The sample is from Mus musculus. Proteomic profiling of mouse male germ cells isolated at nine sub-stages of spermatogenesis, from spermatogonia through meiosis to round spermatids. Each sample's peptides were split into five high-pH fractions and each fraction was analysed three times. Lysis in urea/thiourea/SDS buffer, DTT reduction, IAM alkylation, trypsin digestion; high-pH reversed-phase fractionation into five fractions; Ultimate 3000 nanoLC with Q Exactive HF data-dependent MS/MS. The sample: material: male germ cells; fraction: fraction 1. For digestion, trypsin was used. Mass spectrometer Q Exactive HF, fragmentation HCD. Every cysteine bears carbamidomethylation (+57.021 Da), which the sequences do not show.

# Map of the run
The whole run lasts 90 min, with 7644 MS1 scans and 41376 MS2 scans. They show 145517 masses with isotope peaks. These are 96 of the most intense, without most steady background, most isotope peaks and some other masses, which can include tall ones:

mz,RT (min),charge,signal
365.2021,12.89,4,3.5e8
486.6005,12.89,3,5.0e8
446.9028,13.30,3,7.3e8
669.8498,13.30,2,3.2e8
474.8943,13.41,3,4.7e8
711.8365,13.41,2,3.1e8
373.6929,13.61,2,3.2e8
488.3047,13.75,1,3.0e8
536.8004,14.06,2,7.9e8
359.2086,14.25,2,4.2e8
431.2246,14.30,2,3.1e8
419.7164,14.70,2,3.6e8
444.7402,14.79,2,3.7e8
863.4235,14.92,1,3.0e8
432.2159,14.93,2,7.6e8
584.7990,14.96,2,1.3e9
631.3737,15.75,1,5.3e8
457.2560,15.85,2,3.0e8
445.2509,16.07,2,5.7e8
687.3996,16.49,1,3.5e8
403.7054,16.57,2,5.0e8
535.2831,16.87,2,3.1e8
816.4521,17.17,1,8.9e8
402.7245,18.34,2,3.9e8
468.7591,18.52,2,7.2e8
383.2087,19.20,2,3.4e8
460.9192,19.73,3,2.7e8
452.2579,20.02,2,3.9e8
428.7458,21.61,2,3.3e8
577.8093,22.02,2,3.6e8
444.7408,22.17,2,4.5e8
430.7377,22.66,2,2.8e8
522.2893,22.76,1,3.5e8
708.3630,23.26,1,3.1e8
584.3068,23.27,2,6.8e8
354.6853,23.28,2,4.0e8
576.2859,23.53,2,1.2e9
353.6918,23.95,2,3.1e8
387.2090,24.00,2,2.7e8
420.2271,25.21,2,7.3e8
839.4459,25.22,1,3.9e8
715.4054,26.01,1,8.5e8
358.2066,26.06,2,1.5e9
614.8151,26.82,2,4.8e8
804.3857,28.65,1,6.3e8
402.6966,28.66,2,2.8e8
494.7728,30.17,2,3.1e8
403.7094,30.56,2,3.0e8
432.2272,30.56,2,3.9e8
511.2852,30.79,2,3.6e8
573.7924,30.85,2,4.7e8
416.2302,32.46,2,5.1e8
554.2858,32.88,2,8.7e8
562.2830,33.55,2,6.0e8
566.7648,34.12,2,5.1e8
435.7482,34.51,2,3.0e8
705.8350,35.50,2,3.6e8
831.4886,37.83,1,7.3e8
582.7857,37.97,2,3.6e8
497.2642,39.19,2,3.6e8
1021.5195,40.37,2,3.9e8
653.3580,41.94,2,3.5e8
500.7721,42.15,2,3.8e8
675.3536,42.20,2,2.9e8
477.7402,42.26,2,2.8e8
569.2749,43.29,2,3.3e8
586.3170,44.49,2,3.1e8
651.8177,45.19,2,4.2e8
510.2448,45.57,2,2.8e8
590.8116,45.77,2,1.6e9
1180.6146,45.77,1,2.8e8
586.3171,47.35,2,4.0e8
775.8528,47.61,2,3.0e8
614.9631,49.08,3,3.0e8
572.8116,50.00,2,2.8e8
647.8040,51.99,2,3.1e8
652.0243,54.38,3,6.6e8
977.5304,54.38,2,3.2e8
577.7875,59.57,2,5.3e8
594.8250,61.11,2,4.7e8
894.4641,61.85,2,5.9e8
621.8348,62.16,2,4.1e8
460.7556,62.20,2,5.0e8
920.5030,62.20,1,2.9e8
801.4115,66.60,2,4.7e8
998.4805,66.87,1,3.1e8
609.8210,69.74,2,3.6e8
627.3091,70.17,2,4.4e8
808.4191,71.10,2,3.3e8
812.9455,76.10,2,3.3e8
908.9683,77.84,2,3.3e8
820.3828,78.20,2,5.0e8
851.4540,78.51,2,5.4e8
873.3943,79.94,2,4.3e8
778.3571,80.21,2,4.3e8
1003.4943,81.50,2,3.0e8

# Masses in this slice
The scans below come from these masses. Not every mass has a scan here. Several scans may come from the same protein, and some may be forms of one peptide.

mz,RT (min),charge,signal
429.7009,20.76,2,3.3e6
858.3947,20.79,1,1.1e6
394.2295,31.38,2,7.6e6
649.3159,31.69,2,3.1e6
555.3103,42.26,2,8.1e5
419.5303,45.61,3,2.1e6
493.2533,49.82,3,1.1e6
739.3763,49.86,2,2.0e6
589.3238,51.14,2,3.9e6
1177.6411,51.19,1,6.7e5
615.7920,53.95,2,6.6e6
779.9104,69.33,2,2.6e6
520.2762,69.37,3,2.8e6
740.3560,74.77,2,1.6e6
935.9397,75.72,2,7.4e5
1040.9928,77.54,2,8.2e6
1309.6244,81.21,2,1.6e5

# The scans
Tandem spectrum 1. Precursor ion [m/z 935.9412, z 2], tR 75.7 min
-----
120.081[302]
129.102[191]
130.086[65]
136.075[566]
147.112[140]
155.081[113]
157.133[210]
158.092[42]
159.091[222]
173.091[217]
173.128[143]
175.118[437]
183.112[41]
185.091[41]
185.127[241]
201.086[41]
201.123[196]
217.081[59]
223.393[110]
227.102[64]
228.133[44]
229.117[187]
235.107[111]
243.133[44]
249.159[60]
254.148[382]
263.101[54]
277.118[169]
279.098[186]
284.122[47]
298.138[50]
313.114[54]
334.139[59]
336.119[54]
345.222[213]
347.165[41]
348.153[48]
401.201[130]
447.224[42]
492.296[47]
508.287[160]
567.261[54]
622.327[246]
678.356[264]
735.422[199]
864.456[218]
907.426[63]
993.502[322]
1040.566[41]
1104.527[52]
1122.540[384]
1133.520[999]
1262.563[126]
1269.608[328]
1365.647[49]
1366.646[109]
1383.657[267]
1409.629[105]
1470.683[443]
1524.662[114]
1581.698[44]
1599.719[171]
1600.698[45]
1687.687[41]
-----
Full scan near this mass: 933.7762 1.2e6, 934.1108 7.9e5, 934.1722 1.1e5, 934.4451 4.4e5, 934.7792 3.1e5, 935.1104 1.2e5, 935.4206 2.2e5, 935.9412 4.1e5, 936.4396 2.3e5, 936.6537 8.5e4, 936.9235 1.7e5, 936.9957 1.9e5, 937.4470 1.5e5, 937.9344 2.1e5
Peak annotations: y1 +R (175.118), y3 +GL (345.222), y4 +Y (508.287), y5 +N (622.327), y6 +L (735.422), y7 +E (864.456), y8 +E (993.502), y9 +E (1122.540), y10 +F (1269.608), y11 +N (1383.657), y12 +S (1470.683), y13 +E (1599.719), b2 +AT (173.091), b4 +VE (401.201), y1-NH3 (158.092), y9-H2O (1104.527), y11-H2O (1365.647), y11-NH3 (1366.646), y13-H2O (1581.698), b2-H2O (155.081), b3-H2O (254.148), internal TV-CO (173.128), internal TV-H2O (183.112), internal TV (201.123), internal ES (217.081), internal LN (228.133), internal VE (229.117), internal EL (243.133), internal FE (277.118), immonium F (120.081), immonium Y (136.075)
Match: ATVESNFEEELNYGLR (99%)
Protein: Bromodomain and WD repeat-containing protein 1 (Brwd1, Q921C3)
Further peaks fit a co-eluting peptide: ALYDFEPENDGELGFR/2 at m/z 936.42, with b2 (185.127), y6 (678.356), y8 (907.426), y10 (1133.520), y11 (1262.563), y12 (1409.629), y13 (1524.662)

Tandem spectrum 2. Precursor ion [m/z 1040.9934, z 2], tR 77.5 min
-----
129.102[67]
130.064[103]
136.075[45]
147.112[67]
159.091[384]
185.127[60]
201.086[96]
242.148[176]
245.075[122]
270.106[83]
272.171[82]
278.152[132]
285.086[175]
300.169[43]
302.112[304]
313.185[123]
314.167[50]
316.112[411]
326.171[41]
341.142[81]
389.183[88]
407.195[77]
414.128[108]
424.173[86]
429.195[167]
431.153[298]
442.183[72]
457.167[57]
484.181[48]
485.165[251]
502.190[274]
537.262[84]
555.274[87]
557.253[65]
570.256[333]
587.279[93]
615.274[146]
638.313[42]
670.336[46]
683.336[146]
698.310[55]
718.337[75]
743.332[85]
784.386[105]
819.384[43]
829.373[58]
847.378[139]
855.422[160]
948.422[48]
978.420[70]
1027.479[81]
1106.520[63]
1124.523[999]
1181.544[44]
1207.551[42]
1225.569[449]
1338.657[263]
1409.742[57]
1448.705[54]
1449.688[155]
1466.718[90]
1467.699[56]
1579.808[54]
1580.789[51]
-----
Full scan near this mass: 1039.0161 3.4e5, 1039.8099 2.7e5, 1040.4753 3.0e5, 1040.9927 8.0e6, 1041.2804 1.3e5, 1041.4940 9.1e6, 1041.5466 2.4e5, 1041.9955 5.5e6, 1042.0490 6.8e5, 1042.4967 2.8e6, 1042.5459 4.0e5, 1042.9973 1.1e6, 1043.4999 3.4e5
Peak annotations: y1 +K (147.112), y2 +M (278.152), y3 +E (407.195), y4 +Y (570.256), y5 +L (683.336), y6 +T (784.386), y7 +A (855.422), y9 +GD (1027.479), y10 +P (1124.523), y11 +T (1225.569), y12 +L (1338.657), y13 +Q (1466.718), y14 +L (1579.808), b2 +WD (302.112), b3 +E (431.153), b4 +A (502.190), b5 +L (615.274), b6 +Q (743.332), y1-H2O (129.102), y3-H2O (389.183), y10-H2O (1106.520), y11-H2O (1207.551), y13-H2O (1448.705), y13-NH3 (1449.688), b4-H2O (484.181), a5 (587.279), internal AL (185.127), internal EA (201.086), internal LQ (242.148), internal DE (245.075), internal PGD (270.106), internal ALQ (313.185), internal EAL (314.167), internal DEA (316.112), internal PGDA (341.142), internal DEAL (429.195), internal PGDATL (555.274), immonium Y (136.075), immonium W (159.091)
Match: WDEALQLTPGDATLYEMK (99%)
Protein: Tetratricopeptide repeat protein 33 (Ttc33, Q9D6K7)

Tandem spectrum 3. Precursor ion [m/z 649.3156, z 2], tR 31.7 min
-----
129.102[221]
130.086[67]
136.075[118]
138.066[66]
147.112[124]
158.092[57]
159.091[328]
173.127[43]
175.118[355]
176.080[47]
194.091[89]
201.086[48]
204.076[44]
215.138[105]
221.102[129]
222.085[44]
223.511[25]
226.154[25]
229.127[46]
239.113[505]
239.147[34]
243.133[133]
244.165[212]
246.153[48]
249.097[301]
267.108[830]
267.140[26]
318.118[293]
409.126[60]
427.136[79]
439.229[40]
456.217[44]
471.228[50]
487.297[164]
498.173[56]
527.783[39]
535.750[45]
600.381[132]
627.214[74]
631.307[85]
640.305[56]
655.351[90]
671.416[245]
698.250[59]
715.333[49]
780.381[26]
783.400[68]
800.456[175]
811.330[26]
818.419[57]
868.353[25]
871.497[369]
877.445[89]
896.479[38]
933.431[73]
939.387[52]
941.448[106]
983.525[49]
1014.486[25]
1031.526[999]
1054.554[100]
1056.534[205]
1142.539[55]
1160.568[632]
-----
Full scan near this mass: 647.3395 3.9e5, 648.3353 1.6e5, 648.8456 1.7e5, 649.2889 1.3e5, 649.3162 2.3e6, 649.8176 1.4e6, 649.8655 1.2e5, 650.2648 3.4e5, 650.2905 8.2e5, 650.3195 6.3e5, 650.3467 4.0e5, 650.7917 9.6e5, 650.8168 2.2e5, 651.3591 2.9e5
Peak annotations: y1 +R (175.118), y2 +A (246.153), y5 +GAI (487.297), y6 +L (600.381), y7 +A (671.416), y8 +E (800.456), y9 +A (871.497), y10 +C (1031.526), y11 +E (1160.568), b2 +HE (267.108), b3 +C (427.136), b4 +A (498.173), b5 +E (627.214), b6 +A (698.250), b7 +L (811.330), b8 +G (868.353), b9 +A (939.387), y1-NH3 (158.092), y2-NH3 (229.127), y10-NH3 (1014.486), y11-H2O (1142.539), b2-H2O (249.097), b3-H2O (409.126), a2 (239.113), precursor-H2O²⁺ (640.305), internal AE (201.086)
Match: HECAEALGAIAR (99%)
Protein: Deoxyhypusine hydroxylase (Dohh, Q99LN9)

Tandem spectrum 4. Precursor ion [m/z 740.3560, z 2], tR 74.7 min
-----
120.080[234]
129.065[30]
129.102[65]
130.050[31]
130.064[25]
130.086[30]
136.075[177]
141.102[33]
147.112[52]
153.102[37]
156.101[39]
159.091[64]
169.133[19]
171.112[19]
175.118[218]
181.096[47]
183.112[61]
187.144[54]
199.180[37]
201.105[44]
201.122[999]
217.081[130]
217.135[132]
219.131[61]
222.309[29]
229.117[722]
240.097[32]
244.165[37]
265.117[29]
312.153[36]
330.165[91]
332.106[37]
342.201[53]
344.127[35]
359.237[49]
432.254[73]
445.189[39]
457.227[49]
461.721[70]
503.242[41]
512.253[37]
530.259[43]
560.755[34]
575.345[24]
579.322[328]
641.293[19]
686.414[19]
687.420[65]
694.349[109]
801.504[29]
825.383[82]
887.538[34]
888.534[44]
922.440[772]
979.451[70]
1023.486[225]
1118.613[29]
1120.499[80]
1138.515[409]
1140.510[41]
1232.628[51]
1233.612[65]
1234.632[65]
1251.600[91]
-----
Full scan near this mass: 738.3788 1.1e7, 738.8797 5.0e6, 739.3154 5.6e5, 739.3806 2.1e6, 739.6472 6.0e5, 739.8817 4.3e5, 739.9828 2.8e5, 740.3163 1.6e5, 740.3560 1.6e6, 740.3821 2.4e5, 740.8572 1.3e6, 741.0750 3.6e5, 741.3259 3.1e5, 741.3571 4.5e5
Peak annotations: y1 +R (175.118), y4 +GTV (432.254), y5 +F (579.322), y6 +D (694.349), y7 +M (825.383), y8 +P (922.440), y8²⁺ (461.721), y9 +T (1023.486), y10 +D (1138.515), y11 +I (1251.600), b2 +DI (229.117), b3 +I (342.201), b4 +D (457.227), y9-H2O²⁺ (503.242), y10-H2O (1120.499), y10-H2O²⁺ (560.755), a2 (201.122), internal DT (217.081), internal IDT-H2O (312.153), internal IDT (330.165), internal PMD (344.127), immonium F (120.080)
Match: DIIDTPMDFGTVR (99%)
Protein: Bromodomain and WD repeat-containing protein 1 (Brwd1, Q921C3)

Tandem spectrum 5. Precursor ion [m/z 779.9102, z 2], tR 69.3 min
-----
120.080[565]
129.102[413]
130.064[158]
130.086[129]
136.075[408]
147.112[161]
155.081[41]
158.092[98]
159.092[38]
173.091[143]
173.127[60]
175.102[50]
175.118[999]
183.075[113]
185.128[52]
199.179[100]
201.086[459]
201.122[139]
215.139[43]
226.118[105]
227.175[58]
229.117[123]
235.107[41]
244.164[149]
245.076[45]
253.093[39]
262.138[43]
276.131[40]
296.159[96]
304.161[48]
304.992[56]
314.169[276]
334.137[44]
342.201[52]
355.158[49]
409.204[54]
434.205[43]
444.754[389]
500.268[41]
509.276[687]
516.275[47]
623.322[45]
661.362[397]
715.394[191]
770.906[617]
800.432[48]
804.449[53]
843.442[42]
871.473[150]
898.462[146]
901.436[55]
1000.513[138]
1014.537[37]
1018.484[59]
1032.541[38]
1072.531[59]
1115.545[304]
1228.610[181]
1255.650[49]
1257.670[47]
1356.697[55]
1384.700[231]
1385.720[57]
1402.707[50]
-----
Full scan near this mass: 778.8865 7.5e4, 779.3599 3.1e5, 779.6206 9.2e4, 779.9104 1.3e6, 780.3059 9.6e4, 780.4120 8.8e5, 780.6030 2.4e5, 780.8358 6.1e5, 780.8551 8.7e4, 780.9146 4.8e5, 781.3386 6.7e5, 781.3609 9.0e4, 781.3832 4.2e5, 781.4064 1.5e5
Peak annotations: y1 +R (175.118), y2 +E (304.161), y5 +PLF (661.362), y7²⁺ +AR (444.754), y8²⁺ +E (509.276), y10²⁺ +LD (623.322), y12²⁺ +AL (715.394), b2 +EA (201.086), b3 +L (314.169), b8 (898.462), b11 +PLF (1255.650), b12 +E (1384.700), y1-NH3 (158.092), y3-NH3 (434.205), y6-NH3 (800.432), y7-NH3 (871.473), y8-NH3 (1000.513), y8-H2O²⁺ (500.268), y9-NH3 (1115.545), y10-NH3 (1228.610), b2-H2O (183.075), b3-H2O (296.159), a2 (173.091), precursor-H2O²⁺ (770.906), internal AL (185.128), internal LL-CO (199.179), internal LD-CO (201.122), internal LL (227.175), internal LD (229.117), internal DE (245.076), internal LLD (342.201), immonium F (120.080)
Match: EALLDEARPLFER (99%)
Protein: Deoxyhypusine hydroxylase (Dohh, Q99LN9)

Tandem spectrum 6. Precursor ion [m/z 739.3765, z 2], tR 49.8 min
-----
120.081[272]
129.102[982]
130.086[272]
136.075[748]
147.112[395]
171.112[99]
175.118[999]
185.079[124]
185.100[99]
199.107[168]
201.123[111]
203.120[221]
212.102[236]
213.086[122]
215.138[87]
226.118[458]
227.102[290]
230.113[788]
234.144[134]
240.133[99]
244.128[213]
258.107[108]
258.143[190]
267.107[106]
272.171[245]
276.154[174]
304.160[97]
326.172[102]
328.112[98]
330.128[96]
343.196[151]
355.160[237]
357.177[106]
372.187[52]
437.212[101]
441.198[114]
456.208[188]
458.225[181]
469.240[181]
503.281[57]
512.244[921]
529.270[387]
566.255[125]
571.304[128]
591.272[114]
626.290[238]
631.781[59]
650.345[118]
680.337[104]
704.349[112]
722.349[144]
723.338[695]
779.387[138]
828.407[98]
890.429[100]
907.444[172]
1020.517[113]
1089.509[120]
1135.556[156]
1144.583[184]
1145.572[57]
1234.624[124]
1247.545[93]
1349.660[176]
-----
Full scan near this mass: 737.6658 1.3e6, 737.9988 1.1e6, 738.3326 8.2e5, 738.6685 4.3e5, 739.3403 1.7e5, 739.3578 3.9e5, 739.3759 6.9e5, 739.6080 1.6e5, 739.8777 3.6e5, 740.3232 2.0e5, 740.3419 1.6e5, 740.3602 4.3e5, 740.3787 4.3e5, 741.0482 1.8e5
Peak annotations: y1 +K (147.112), y2 +E (276.154), y4 +NL (503.281), y5 +F (650.345), y6 +E (779.387), y7 +Q (907.444), y8 +I (1020.517), y9 +D (1135.556), y10 +V (1234.624), y11 +D (1349.660), b2 +KD (244.128), b3 +V (343.196), b4 +D (458.225), b5 +I (571.304), b7 +QE (828.407), b9 +FN (1089.509), y1-H2O (129.102), y1-NH3 (130.086), y2-H2O (258.143), y7-NH3 (890.429), b2-H2O (226.118), b2-NH3 (227.102), b3-NH3 (326.172), b4-NH3 (441.198), internal DVD (330.128), internal DIQ (357.177), immonium F (120.081)
Match: KDVDIQEFNLEK (99%)
Protein: 40S small subunit processome assembly factor 1 (Fsaf1, Q8CIL4)

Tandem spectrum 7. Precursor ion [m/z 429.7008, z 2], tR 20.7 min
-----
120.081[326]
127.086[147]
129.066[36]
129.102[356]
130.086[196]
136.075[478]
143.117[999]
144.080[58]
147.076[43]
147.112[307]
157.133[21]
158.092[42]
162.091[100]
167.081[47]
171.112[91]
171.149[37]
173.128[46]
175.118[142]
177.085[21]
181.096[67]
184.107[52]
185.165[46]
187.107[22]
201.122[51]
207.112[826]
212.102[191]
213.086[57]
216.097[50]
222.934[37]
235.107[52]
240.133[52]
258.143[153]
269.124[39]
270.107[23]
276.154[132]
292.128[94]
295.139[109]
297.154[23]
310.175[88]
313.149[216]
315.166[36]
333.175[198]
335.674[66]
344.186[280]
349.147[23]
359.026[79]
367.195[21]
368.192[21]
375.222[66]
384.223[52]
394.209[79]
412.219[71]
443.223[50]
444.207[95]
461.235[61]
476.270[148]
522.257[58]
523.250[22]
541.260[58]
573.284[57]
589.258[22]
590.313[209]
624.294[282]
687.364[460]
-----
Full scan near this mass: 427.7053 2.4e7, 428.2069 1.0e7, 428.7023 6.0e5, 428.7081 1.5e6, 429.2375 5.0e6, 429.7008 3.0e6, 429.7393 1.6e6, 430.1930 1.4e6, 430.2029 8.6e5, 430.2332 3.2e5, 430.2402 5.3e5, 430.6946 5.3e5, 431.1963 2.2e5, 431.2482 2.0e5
Peak annotations: y1 +K (147.112), y2 +E (276.154), y3 +G (333.175), y4 +Q (461.235), y5 +Y (624.294), b2 +SF (235.107), y1-H2O (129.102), y1-NH3 (130.086), y2-H2O (258.143), y3-H2O (315.166), y4-H2O (443.223), y4-NH3 (444.207), a2 (207.112), internal YQG (349.147), immonium F (120.081), immonium Y (136.075)
Match: SFYQGEK (99%)
Protein: Lysocardiolipin acyltransferase 1 (Lclat1, Q3UN02)

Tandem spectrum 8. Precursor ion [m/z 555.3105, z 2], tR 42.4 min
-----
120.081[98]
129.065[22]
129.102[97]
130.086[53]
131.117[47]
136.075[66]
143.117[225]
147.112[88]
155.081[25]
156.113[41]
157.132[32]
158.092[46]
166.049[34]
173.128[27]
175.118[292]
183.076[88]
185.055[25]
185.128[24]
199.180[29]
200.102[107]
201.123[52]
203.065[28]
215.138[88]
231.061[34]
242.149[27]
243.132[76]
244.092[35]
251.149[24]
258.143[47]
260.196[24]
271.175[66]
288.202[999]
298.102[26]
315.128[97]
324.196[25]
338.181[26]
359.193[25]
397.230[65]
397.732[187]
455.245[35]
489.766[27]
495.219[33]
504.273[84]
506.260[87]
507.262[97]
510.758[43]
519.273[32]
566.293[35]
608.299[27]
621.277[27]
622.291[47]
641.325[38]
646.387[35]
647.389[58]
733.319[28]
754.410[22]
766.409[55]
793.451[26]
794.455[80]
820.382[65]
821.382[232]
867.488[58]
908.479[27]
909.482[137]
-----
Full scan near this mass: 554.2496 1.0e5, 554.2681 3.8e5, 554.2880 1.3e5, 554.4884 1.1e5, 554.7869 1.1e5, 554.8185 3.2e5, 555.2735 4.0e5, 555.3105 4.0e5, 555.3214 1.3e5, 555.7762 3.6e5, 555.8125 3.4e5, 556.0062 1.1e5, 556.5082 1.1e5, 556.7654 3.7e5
Peak annotations: y1 +K (147.112), y4 +EVE (504.273), y5 +H (641.325), y6 +L (754.410), y7 +L (867.488), b2 +LE (243.132), y1-H2O (129.102), y1-NH3 (130.086), y2-H2O (258.143), y8-H2O²⁺ (489.766), a2 (215.138)
Match: LELLHEVEK (90%)
Protein: Kinesin-like protein KIF1B (Kif1b, Q60575)

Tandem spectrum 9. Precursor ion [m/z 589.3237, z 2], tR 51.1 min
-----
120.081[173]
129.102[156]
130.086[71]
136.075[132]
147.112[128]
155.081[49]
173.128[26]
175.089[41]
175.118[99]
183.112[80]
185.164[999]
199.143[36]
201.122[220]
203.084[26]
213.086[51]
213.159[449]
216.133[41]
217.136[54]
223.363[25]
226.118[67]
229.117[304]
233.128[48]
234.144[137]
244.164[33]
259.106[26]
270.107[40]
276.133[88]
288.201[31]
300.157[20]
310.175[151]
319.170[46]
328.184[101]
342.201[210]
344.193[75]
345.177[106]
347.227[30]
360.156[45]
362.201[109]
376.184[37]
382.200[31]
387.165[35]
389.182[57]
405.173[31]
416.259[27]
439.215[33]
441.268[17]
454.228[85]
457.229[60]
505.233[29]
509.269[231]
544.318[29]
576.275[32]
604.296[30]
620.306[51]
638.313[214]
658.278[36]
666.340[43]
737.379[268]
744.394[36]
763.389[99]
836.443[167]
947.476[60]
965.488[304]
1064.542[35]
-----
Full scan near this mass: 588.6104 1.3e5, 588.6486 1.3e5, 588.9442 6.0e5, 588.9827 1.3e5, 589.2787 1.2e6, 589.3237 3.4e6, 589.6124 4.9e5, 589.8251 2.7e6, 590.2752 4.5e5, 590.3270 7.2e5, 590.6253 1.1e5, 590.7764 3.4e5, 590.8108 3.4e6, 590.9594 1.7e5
Peak annotations: y1 +K (147.112), y2 +S (234.144), y3 +Q (362.201), y4 +F (509.269), y5 +E (638.313), y6 +V (737.379), y7 +V (836.443), y8 +E (965.488), b2 +LV (213.159), b3 +E (342.201), b4 +V (441.268), y1-H2O (129.102), y1-NH3 (130.086), y2-H2O (216.133), y3-H2O (344.193), y3-NH3 (345.177), y5-H2O (620.306), y8-H2O (947.476), a2 (185.164), internal VV (199.143), internal VE-CO (201.122), internal VE (229.117), internal FQ (276.133), internal VEV-H2O (310.175), internal VEV (328.184), internal VEF (376.184), internal EFQ-H2O (387.165), internal EFQ (405.173), internal EVVE (457.229), immonium F (120.081)
Match: LVEVVEFQSK (99%)
Protein: 40S small subunit processome assembly factor 1 (Fsaf1, Q8CIL4)

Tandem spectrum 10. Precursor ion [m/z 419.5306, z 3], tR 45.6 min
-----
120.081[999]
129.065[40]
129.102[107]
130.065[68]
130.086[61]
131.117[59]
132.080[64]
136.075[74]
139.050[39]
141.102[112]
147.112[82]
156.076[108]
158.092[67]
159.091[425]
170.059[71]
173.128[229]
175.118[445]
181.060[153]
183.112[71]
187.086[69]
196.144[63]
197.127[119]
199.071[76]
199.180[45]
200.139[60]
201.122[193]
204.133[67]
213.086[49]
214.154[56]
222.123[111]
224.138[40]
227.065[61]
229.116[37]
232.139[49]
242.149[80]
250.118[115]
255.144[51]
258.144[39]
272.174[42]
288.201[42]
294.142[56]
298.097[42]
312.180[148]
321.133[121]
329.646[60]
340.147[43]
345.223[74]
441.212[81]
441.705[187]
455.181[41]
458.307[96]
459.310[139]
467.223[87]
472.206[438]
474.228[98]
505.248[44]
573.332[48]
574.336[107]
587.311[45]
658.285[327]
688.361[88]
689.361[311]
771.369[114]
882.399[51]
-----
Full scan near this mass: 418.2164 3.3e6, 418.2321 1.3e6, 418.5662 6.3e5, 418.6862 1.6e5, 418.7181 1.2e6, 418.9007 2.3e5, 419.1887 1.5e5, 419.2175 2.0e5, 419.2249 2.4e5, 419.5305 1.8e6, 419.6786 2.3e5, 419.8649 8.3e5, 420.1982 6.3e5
Peak annotations: y1 +R (175.118), y2 +H (312.180), y3 +C (472.206), y4 +W (658.285), y4²⁺ (329.646), y5 +L (771.369), y1-NH3 (158.092), y3-NH3 (455.181), y4-NH3²⁺ (321.133), y6-NH3 (882.399), y6-NH3²⁺ (441.705), b2-H2O (227.065), b3-H2O (340.147), immonium W (159.091)
Match: EDLQLWCHR (99%)
Protein: Lysocardiolipin acyltransferase 1 (Lclat1, Q3UN02)

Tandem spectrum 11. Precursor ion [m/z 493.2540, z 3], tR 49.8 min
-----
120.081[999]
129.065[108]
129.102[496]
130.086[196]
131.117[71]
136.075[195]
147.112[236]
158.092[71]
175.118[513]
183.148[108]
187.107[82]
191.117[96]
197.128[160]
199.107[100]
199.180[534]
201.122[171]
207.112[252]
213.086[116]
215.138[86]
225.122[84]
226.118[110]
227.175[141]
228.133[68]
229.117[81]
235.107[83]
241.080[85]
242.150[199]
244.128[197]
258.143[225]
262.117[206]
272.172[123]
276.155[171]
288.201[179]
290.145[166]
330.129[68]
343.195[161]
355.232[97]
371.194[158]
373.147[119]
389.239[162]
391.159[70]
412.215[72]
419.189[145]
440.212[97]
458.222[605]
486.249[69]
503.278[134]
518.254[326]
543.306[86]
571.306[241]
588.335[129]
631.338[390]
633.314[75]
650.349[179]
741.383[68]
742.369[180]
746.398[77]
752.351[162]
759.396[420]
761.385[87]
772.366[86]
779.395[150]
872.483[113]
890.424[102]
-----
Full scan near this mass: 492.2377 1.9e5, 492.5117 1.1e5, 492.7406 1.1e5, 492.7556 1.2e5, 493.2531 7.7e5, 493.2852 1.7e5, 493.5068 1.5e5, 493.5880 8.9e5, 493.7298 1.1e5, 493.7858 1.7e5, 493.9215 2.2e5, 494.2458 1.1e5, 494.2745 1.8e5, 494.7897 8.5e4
The same neutral mass as scan 6, at another charge and at about the same time. The peaks in common include that scan's b3, b4, b5, y1, y2, y4, y5 and y6.
Peak annotations: y1 +K (147.112), y2 +E (276.155), y3 +L (389.239), y4 +N (503.278), y5 +F (650.349), y6 +E (779.395), y10³⁺ (412.215), b2 +KD (244.128), b3 +V (343.195), b4 +D (458.222), b5 +I (571.306), y1-H2O (129.102), y1-NH3 (130.086), y2-H2O (258.143), y4-NH3 (486.249), y6-H2O (761.385), y7-NH3 (890.424), b2-H2O (226.118), b4-H2O (440.212), internal DVD (330.129), internal IQE (371.194), internal EFN-H2O (373.147), internal EFN (391.159), immonium F (120.081)
Match: KDVDIQEFNLEK (99%)
Protein: 40S small subunit processome assembly factor 1 (Fsaf1, Q8CIL4)

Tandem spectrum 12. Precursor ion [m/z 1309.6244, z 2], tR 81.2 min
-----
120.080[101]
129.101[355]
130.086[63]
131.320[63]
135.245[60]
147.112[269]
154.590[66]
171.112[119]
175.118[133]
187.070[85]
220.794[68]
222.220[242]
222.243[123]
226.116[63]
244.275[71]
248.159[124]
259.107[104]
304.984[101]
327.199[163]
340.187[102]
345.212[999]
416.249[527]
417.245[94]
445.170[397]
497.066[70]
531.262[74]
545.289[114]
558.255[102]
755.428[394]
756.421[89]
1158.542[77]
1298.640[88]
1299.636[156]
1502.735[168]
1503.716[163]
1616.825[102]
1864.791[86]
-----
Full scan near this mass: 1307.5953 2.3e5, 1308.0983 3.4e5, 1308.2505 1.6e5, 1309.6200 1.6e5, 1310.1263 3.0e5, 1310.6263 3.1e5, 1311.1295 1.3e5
Peak annotations: y1 +K (147.112), y2 +T (248.159), y3 +P (345.212), y4 +A (416.249), y5 +E (545.289), y7 +PL (755.428), y12 (1298.640), y14 +GF (1502.735), b2 +(-17.03)-QF (259.107), b4 +EG (445.170), b5 +L (558.255), y1-H2O (129.101), y1-NH3 (130.086), y3-H2O (327.199), internal GL (171.112), internal EG (187.070), internal EPL (340.187), immonium F (120.080)
Match: (-17.03)-QFEGLSDDKLGFGLEDEPLEAPTK (90%)
Protein: Erlin-2 (Erlin2, Q8BFZ9)

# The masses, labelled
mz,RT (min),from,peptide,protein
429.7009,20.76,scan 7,SFYQGEK,Lclat1
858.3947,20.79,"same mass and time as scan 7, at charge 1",SFYQGEK,Lclat1
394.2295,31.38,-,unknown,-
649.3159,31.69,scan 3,HECAEALGAIAR,Dohh
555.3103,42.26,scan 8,LELLHEVEK,Kif1b
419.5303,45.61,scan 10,EDLQLWCHR,Lclat1
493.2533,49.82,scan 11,KDVDIQEFNLEK,Fsaf1
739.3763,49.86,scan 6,KDVDIQEFNLEK,Fsaf1
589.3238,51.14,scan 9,LVEVVEFQSK,Fsaf1
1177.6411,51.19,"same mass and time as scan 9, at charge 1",LVEVVEFQSK,Fsaf1
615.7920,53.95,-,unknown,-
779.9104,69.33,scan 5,EALLDEARPLFER,Dohh
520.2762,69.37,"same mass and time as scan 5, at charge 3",EALLDEARPLFER,Dohh
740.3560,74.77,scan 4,DIIDTPMDFGTVR,Brwd1
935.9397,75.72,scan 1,ATVESNFEEELNYGLR,Brwd1
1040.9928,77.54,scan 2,WDEALQLTPGDATLYEMK,Ttc33
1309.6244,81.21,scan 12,(-17.03)-QFEGLSDDKLGFGLEDEPLEAPTK,Erlin2

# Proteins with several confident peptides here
- Scans 1 and 4: 2 peptides of Bromodomain and WD repeat-containing protein 1 (Brwd1, Q921C3). These scans cover residues 1354-1366 and 2065-2080 of its 2304 residues.
- Scans 3 and 5: 2 peptides of Deoxyhypusine hydroxylase (Dohh, Q99LN9). These scans cover residues 164-176 and 241-252 of its 302 residues.
- Scans 6, 9 and 11: 2 peptides of 40S small subunit processome assembly factor 1 (Fsaf1, Q8CIL4). These scans cover residues 114-123 and 146-157 of its 281 residues.
- Scans 7 and 10: 2 peptides of Lysocardiolipin acyltransferase 1 (Lclat1, Q3UN02). These scans cover residues 260-268 and 279-285 of its 376 residues.